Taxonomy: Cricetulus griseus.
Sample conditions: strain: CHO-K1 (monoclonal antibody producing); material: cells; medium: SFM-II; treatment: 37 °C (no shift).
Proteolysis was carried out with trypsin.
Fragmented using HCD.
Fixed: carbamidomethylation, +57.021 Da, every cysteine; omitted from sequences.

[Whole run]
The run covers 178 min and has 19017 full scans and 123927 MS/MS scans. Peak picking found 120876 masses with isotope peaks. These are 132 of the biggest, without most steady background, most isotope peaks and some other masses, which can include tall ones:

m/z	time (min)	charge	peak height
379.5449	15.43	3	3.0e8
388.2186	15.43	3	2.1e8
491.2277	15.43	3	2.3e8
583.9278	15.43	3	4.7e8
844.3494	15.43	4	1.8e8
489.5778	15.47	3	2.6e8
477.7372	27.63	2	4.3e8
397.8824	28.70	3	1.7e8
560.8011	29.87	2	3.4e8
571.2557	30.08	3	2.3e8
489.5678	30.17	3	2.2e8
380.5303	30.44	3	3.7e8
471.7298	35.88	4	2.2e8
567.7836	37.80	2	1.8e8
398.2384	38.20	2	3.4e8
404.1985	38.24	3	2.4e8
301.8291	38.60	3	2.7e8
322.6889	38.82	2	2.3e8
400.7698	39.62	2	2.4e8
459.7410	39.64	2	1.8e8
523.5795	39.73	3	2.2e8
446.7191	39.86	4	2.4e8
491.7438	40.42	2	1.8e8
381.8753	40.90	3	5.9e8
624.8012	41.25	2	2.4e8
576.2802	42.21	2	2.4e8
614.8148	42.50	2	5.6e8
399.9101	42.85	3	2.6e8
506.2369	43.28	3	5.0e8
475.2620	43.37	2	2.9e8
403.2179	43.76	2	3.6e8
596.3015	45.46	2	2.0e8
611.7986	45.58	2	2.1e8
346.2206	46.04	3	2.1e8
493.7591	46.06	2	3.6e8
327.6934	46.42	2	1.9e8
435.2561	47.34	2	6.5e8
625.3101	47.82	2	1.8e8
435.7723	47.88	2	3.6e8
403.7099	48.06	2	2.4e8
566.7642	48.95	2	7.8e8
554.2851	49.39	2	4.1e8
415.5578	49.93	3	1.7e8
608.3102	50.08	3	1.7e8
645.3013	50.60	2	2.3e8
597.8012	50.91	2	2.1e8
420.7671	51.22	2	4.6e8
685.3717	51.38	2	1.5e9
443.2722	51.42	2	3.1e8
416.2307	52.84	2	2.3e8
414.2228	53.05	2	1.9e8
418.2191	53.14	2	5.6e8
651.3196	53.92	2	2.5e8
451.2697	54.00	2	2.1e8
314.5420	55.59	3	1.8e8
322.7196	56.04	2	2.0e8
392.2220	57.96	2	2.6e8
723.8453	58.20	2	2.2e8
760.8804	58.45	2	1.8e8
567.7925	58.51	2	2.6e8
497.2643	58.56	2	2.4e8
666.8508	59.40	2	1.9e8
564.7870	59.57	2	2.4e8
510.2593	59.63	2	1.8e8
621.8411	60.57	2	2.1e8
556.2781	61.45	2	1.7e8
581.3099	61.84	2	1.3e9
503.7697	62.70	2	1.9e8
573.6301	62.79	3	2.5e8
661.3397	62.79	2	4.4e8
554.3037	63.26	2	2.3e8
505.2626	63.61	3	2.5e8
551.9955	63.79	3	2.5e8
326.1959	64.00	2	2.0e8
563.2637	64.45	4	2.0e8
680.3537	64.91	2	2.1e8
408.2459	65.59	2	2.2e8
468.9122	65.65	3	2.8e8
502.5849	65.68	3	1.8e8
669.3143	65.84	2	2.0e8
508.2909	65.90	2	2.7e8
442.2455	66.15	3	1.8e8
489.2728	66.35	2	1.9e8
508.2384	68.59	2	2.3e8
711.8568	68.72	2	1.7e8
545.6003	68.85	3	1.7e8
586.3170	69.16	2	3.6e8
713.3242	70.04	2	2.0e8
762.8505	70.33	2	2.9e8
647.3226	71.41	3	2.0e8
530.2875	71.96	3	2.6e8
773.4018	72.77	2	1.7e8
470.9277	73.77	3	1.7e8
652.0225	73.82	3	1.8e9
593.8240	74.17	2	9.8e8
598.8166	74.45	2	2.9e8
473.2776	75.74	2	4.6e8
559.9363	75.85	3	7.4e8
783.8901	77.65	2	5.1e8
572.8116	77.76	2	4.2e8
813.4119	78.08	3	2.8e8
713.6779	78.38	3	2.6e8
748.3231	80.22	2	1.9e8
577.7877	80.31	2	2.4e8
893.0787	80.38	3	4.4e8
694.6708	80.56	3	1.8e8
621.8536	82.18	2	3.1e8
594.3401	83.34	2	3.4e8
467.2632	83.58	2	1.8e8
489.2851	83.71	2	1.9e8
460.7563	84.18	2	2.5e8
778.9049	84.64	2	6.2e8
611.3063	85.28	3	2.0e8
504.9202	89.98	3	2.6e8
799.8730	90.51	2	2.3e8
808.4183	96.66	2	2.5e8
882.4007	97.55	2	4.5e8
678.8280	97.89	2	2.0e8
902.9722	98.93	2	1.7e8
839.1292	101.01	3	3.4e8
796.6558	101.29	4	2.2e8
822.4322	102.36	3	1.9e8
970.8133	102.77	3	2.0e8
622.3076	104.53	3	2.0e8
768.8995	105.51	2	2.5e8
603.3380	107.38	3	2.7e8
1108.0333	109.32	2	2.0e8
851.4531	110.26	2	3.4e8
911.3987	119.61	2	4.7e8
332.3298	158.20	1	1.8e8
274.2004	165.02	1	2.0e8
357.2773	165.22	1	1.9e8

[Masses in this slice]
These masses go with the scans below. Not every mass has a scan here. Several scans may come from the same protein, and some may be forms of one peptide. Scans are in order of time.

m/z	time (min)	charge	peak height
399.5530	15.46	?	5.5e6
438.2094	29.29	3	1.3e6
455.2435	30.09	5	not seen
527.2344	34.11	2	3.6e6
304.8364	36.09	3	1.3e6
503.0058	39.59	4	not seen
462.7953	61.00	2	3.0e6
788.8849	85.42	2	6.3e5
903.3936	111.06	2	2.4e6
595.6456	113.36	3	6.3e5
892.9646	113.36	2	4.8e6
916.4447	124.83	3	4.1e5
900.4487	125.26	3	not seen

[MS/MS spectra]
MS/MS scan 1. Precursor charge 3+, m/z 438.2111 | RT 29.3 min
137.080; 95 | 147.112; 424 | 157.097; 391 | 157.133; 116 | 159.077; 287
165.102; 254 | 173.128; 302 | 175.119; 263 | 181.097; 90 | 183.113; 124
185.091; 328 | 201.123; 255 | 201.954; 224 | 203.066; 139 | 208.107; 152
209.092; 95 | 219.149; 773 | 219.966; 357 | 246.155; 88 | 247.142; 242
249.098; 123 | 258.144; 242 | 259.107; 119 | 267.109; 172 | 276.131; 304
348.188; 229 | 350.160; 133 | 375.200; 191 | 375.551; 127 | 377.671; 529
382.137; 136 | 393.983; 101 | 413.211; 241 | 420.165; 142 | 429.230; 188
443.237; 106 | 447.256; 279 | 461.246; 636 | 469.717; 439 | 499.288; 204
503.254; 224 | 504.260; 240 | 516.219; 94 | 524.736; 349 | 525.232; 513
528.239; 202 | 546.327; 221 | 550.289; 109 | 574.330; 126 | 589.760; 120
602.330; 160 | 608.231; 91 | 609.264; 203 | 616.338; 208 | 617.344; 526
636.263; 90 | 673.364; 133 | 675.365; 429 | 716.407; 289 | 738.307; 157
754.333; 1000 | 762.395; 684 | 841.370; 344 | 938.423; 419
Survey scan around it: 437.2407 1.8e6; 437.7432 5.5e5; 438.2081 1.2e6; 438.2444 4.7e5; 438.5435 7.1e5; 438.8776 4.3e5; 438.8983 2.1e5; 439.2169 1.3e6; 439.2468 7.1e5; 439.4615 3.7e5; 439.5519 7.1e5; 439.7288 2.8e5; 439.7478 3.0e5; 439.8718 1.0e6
Leading candidate: VFQPSPEDHEK 99%
Source protein: Large ribosomal subunit protein uL30m (Mrpl30, G3I700)
Ion assignments: y1 147.112 | y3 413.211 | y4 528.239 | y6 754.333 | y6^2 377.671 | y7 841.370 | y8 938.423 | y8^2 469.717 | b2 247.142 | b3 375.200 | y2-H2O 258.144 | y9-H2O^2 524.736 | y9-NH3^2 525.232 | a2 219.149 | internal-EDH 382.137 | internal-PEDHE 608.231

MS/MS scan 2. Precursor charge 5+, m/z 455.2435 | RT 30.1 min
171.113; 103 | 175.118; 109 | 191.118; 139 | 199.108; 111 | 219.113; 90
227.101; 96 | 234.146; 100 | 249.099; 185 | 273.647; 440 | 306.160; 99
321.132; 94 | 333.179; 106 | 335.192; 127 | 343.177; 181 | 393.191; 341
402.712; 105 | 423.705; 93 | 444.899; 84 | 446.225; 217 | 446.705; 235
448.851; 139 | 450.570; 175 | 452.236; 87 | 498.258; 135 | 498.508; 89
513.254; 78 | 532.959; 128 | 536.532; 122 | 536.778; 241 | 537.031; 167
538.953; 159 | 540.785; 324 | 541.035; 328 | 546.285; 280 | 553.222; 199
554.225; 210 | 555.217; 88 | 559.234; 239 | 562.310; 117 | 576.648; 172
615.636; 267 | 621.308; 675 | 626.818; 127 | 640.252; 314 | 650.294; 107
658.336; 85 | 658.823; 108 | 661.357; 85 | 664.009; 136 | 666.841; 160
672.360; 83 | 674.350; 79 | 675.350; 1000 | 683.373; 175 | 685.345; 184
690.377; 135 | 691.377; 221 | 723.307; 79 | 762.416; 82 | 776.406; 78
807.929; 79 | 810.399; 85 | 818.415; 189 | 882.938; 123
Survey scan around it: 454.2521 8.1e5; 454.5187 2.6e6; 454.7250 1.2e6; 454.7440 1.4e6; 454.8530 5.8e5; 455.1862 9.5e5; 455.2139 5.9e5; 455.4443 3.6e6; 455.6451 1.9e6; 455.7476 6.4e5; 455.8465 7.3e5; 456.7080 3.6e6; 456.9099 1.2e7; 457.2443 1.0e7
Leading candidate: no peptide assigned

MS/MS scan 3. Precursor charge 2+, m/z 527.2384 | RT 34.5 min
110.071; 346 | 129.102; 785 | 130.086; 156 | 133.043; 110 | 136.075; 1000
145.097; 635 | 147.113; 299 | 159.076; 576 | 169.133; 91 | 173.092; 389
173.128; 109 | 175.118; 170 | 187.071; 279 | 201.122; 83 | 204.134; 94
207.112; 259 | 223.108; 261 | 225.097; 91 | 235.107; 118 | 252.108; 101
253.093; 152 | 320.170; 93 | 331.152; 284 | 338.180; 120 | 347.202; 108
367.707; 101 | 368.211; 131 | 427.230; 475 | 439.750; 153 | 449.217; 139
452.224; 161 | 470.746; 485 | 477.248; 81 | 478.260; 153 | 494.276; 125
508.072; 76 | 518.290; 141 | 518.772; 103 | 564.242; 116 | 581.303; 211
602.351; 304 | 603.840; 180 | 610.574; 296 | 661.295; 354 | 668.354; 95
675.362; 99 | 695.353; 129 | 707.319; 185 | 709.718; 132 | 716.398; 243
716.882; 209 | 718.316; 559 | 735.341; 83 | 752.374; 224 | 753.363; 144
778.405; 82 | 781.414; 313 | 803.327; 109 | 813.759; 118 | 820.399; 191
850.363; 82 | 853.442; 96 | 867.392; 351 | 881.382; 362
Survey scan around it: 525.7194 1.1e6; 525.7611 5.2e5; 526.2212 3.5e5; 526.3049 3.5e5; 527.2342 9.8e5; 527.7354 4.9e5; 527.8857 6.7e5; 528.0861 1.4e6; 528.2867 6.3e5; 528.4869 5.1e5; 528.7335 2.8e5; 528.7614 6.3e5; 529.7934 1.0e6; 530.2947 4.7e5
Leading candidate: unassigned

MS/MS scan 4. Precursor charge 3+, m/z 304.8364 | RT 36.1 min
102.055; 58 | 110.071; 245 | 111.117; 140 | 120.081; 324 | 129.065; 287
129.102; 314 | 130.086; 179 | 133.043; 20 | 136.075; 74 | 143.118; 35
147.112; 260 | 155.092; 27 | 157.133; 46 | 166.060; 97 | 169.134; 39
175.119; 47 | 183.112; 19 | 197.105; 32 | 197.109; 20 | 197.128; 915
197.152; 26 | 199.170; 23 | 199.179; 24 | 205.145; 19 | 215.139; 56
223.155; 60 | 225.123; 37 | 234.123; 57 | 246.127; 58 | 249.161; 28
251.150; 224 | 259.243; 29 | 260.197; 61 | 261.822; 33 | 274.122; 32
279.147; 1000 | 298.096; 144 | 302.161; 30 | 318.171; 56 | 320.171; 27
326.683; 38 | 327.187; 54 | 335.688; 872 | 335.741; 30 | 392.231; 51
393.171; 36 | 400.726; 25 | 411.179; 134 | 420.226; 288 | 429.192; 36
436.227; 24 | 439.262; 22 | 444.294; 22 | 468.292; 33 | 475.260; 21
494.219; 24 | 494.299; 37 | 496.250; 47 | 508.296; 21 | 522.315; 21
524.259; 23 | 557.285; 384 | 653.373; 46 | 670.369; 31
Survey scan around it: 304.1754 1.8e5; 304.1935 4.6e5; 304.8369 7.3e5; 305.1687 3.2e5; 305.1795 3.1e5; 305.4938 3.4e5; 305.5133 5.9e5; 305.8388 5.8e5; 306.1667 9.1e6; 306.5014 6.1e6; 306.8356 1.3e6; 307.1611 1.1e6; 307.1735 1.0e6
Leading candidate: EILHCLK 85%; or ELLHCLK 15%
Source protein: tRNA (cytosine(34)-C(5))-methyltransferase (Nsun2, A0A8C2LF44)
Ion assignments, assuming the first: y1 147.112 | y2 260.197 | y3 420.226 | y4 557.285 | y4^2 279.147 | y5 670.369 | y5^2 335.688 | y6^2 392.231 | y6^3 261.822 | y1-H2O 129.102 | y1-NH3 130.086 | b2-H2O 225.123 | a1 102.055 | a2 215.139 | internal-LH-CO 223.155 | internal-CL-CO 246.127 | internal-LH 251.150 | internal-CL 274.122 | internal-HC 298.096 | internal-LHC 411.179 | H immonium 110.071 | C(cam) immonium 133.043

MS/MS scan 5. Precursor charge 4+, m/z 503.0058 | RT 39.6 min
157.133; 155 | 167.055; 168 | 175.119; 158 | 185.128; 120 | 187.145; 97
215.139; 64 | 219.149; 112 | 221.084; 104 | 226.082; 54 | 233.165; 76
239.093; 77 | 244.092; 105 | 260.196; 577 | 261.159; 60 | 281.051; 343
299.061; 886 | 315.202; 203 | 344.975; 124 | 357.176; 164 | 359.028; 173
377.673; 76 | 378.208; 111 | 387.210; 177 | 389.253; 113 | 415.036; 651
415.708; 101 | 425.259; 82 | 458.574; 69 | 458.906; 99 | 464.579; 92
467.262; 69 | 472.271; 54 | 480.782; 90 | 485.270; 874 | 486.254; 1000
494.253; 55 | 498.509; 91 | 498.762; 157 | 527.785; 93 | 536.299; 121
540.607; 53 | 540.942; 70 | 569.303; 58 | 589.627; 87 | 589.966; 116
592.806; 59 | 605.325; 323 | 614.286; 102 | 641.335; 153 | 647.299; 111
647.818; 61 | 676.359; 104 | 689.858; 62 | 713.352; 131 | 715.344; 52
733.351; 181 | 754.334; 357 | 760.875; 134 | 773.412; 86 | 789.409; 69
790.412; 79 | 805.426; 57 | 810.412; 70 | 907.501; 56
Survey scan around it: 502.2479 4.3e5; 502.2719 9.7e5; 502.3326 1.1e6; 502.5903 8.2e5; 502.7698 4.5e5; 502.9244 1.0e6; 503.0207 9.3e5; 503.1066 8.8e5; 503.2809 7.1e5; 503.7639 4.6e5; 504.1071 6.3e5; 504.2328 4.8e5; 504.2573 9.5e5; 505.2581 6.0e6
Leading candidate: SRIPDKVFQPSPEDHEK 90%
Source protein: Large ribosomal subunit protein uL30m (Mrpl30, G3I700)
Ion assignments: y6 754.334 | y6^2 377.673 | y16^3 641.335 | b5 569.303 | b8^2 472.271 | b9^2 536.299 | b9-NH3^2 527.785 | precursor-H2O^4 498.509 | precursor-H2O^4 isotope 498.762

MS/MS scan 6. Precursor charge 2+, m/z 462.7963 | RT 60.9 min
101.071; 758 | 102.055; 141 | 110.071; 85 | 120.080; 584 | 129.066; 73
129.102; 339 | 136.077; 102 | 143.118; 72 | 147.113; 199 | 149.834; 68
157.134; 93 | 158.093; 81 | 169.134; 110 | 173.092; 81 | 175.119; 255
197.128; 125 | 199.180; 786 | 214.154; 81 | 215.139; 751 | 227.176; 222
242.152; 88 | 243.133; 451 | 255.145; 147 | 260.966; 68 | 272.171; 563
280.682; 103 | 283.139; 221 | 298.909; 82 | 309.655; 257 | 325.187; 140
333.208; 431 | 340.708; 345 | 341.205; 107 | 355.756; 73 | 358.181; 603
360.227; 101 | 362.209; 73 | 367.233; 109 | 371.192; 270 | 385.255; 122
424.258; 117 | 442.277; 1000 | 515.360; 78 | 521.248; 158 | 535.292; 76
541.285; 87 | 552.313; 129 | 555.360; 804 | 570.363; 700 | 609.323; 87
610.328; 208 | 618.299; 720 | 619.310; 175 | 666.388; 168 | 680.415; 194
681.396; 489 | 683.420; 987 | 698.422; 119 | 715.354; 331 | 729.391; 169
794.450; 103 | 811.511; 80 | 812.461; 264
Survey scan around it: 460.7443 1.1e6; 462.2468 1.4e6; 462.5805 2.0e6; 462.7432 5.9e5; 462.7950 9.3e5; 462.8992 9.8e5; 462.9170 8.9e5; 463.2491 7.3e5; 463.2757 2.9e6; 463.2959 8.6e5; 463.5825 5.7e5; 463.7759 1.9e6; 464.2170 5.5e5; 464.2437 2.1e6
Leading candidate: LLAELLPR 95%
Source protein: ATP-binding cassette sub-family G member 3 isoform X2 (LOC100764293, A0A9J7HEL0)
Ion assignments: y1 175.119 | y2 272.171 | y3 385.255 | y6 698.422 | y7 811.511 | b2 227.176 | y1-NH3 158.093 | y2-NH3 255.145 | y6-H2O 680.415 | y6-NH3 681.396 | y6-H2O^2 340.708 | y6-NH3^2 341.205 | a2 199.180 | E immonium 102.055
Probably co-isolated: LEQLGIPR/2 at m/z 463.28, with b2 243.133 | b3 371.192 | y4 442.277 | y5 555.360 | y6 683.420 | y7 812.461

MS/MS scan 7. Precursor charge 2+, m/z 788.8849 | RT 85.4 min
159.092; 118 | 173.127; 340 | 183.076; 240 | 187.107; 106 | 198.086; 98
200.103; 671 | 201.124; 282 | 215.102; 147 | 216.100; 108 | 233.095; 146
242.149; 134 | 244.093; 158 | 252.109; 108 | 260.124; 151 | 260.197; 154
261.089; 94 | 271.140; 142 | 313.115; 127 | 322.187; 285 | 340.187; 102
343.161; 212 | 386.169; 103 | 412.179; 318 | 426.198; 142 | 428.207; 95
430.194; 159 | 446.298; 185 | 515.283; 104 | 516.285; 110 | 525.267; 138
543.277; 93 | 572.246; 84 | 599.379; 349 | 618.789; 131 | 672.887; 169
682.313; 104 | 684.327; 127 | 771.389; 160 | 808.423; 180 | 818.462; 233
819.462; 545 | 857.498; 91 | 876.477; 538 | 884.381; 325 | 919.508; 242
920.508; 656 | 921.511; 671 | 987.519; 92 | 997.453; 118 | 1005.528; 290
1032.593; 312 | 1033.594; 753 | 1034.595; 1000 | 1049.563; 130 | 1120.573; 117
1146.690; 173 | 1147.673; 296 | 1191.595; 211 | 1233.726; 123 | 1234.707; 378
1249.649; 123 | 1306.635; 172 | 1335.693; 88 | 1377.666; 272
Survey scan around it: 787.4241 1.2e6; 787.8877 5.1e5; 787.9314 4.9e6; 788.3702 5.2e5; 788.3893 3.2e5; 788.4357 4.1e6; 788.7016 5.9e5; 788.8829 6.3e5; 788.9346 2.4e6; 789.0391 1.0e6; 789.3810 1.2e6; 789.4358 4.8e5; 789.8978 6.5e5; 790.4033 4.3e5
Leading candidate: AQADWEGGYPEIIK 99%
Source protein: tRNA (cytosine(34)-C(5))-methyltransferase (Nsun2, A0A8C2LF44)
Ion assignments: y2 260.197 | y5 599.379 | y7 819.462 | y8 876.477 | y9 1005.528 | y10 1191.595 | y11 1306.635 | y12 1377.666 | b2 200.103 | b3 271.140 | b4 386.169 | b5 572.246 | y9-H2O 987.519 | b2-NH3 183.076 | internal-EGG 244.093 | internal-PEI 340.187 | W immonium 159.092

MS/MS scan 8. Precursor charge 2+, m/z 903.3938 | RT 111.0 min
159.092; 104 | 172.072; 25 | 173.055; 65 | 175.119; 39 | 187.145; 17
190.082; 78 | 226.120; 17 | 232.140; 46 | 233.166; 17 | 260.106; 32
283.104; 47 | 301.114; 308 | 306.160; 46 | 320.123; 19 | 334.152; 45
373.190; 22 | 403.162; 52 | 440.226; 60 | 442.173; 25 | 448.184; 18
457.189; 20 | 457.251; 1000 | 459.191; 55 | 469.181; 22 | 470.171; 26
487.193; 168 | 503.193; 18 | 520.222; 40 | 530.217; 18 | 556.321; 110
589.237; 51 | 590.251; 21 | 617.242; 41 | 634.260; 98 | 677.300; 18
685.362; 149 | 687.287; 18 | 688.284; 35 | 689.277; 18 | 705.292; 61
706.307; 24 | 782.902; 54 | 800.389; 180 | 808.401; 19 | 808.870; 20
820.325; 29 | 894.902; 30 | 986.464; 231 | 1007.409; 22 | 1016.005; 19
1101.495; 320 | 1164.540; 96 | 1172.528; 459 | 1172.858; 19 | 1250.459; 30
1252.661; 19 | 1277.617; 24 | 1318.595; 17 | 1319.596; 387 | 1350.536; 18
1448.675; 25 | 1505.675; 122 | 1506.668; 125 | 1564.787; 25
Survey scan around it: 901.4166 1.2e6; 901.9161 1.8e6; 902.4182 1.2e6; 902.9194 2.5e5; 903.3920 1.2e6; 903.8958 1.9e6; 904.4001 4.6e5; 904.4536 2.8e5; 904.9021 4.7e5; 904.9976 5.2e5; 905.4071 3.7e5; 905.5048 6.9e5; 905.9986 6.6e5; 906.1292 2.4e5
Leading candidate: DGQWFADWDEVPQGR 99%
Source protein: tRNA (cytosine(34)-C(5))-methyltransferase (Nsun2, A0A8C2LF44)
Ion assignments: y1 175.119 | y2 232.140 | y4 457.251 | y5 556.321 | y6 685.362 | y7 800.389 | y8 986.464 | y9 1101.495 | y10 1172.528 | y11 1319.596 | y12 1505.675 | b2 173.055 | b3 301.114 | b4 487.193 | b5 634.260 | b6 705.292 | b7 820.325 | b10 1250.459 | y4-NH3 440.226 | b3-H2O 283.104 | b4-H2O 469.181 | b4-NH3 470.171 | b5-NH3 617.242 | b6-H2O 687.287 | a6 677.300 | internal-PQ 226.120 | internal-WF-CO 306.160 | internal-WF 334.152 | internal-WFAD 520.222 | W immonium 159.092 | y12 isotope 1506.668

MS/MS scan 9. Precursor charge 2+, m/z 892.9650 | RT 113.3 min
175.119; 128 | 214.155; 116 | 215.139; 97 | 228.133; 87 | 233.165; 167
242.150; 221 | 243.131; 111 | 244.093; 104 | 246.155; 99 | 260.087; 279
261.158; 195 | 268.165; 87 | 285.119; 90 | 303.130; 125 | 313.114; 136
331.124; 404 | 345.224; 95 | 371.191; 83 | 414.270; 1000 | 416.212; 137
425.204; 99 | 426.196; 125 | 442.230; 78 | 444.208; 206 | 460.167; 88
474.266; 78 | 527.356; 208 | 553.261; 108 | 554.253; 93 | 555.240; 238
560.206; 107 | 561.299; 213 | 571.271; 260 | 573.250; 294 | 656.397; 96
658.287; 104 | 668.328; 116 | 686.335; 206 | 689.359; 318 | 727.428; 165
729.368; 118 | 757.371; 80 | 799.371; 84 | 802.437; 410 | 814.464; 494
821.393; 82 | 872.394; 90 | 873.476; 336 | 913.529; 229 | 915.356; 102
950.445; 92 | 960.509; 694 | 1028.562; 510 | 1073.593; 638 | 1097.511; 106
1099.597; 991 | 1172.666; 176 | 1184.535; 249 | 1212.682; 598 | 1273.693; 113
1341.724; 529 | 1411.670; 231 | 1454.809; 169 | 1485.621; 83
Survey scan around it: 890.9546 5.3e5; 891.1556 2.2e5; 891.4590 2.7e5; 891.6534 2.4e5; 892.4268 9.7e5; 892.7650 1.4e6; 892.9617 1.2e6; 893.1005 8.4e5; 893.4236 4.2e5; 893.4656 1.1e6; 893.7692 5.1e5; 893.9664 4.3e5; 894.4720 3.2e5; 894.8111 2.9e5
Leading candidate: SDGALELADVSAELPGLK 99%
Source protein: tRNA (cytosine(34)-C(5))-methyltransferase (Nsun2, A0A8C2LF44)
Ion assignments: y4 414.270 | y5 527.356 | y6 656.397 | y7 727.428 | y8 814.464 | y9 913.529 | y10 1028.562 | y11 1099.597 | y12 1212.682 | y13 1341.724 | y14 1454.809 | b3 260.087 | b4 331.124 | b5 444.208 | b6 573.250 | b7 686.335 | b8 757.371 | b9 872.394 | b4-H2O 313.114 | b5-H2O 426.196 | b6-H2O 555.240 | b7-H2O 668.328 | a4 303.130 | a5 416.212 | internal-LE-CO 215.139 | internal-LE 243.131 | internal-DGA 244.093 | internal-LPG 268.165 | internal-GALE 371.191
Probably co-isolated: QLAEEPMDTDQGSTVLSAIQSEVAR/3 at m/z 892.43, with y1 175.119 | b2 242.150 | y2 246.155 | y3 345.224 | b4 442.230 | y4 474.266 | y5 561.299 | b5 571.271 | y6 689.359 | y7 802.437 | y8 873.476 | y9 960.509 | y10 1073.593 | y11 1172.666

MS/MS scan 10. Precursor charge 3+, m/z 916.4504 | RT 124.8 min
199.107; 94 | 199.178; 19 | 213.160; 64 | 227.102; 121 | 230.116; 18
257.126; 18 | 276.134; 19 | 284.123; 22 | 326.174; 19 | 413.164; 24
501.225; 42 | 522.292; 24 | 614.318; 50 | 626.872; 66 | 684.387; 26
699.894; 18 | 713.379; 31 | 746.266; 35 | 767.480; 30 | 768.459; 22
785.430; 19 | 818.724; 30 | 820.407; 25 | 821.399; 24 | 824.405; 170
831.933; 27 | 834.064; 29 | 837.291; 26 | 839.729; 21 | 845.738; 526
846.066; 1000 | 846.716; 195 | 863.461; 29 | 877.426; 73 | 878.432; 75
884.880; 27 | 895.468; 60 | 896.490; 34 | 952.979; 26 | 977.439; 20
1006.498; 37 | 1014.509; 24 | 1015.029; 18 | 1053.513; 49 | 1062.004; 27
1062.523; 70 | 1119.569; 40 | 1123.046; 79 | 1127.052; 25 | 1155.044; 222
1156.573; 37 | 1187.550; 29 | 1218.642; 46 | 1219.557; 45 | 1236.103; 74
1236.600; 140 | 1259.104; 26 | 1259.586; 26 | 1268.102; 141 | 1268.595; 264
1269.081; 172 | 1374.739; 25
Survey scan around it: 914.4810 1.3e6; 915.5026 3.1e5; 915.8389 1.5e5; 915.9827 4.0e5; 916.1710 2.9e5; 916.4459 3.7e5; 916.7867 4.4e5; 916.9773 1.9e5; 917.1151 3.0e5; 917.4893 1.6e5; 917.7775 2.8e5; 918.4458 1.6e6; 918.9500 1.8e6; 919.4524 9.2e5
Leading candidate: IVPEGEW(diox)DQFM(ox)DSLREPLPATLR 40%; or other 60%
Source protein: tRNA (cytosine(34)-C(5))-methyltransferase (Nsun2, A0A8C2LF44), if the peptide is right
Ion assignments: y7 767.480 | y11^2 626.872 | y12^2 684.387 | y15^2 895.468 | y16^2 952.979 | y17^2 1062.004 | y19^2 1155.044 | y20^2 1219.557 | y21^2 1268.102 | y21^3 845.738 | b2 213.160 | y17-NH3^2 1053.513 | y19-CH4SO^2 1123.046 | y21-CH4SO^2 1236.103 | y21-H2O^2 1259.104 | y21-NH3^2 1259.586 | y21^3 isotope 846.066 | y21-CH4SO^2 isotope 1236.600 | y21^2 isotope 1268.595

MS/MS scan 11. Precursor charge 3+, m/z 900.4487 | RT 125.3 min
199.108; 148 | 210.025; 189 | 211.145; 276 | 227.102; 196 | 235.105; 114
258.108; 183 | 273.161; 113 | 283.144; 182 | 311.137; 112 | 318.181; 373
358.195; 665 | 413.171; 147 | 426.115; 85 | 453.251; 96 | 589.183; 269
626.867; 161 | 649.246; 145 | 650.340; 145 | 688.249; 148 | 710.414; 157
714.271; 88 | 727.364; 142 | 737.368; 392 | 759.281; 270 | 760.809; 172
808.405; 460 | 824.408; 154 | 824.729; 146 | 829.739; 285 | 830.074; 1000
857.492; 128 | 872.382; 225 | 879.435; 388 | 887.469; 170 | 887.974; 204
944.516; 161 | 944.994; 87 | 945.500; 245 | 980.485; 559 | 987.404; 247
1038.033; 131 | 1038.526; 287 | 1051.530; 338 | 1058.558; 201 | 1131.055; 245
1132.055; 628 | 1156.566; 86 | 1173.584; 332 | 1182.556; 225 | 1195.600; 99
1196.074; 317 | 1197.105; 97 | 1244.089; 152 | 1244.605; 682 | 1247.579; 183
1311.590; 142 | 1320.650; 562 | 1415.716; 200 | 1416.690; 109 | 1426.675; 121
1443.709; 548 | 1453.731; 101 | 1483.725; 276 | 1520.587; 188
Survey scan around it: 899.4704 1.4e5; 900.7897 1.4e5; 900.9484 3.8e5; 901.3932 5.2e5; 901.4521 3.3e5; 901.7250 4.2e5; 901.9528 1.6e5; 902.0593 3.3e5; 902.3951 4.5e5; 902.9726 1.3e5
Leading candidate: IVPEGEWDQFMDSLREPLPATLR 90%
Source protein: tRNA (cytosine(34)-C(5))-methyltransferase (Nsun2, A0A8C2LF44)
Ion assignments: y11^2 626.867 | y15^2 887.469 | y16^2 944.994 | y17^2 1038.033 | y19^2 1131.055 | y21^2 1244.089 | y21^3 829.739 | y15^2 isotope 887.974 | y17^2 isotope 1038.526

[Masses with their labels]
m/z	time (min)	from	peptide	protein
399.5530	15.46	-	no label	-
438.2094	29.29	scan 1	VFQPSPEDHEK	Mrpl30
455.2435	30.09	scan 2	no label	-
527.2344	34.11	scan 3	no label	-
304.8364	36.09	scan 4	EILHCLK	Nsun2
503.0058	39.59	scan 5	SRIPDKVFQPSPEDHEK	Mrpl30
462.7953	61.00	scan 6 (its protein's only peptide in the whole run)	LLAELLPR	ATP-binding cassette sub-family G member 3 isoform X2 (A0A9J7HEL0) (rests on one peptide)
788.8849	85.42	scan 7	AQADWEGGYPEIIK	Nsun2
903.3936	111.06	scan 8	DGQWFADWDEVPQGR	Nsun2
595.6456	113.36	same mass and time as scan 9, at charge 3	SDGALELADVSAELPGLK	Nsun2
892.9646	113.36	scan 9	SDGALELADVSAELPGLK	Nsun2
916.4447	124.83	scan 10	IVPEGEW(diox)DQFM(ox)DSLREPLPATLR (only a guess)	Nsun2, if the peptide is right
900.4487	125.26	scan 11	IVPEGEWDQFMDSLREPLPATLR	Nsun2

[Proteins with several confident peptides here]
- Scans 1 and 5: 2 peptides of Large ribosomal subunit protein uL30m (Mrpl30, G3I700). These scans cover residues 39-55 of its 160 residues.
- Scans 4, 7, 8, 9 and 11: 5 peptides of tRNA (cytosine(34)-C(5))-methyltransferase (Nsun2, A0A8C2LF44). These scans cover residues 28-41, 55-77, 87-93, 337-354 and 368-382 of its 754 residues. Scan 10 may belong here too.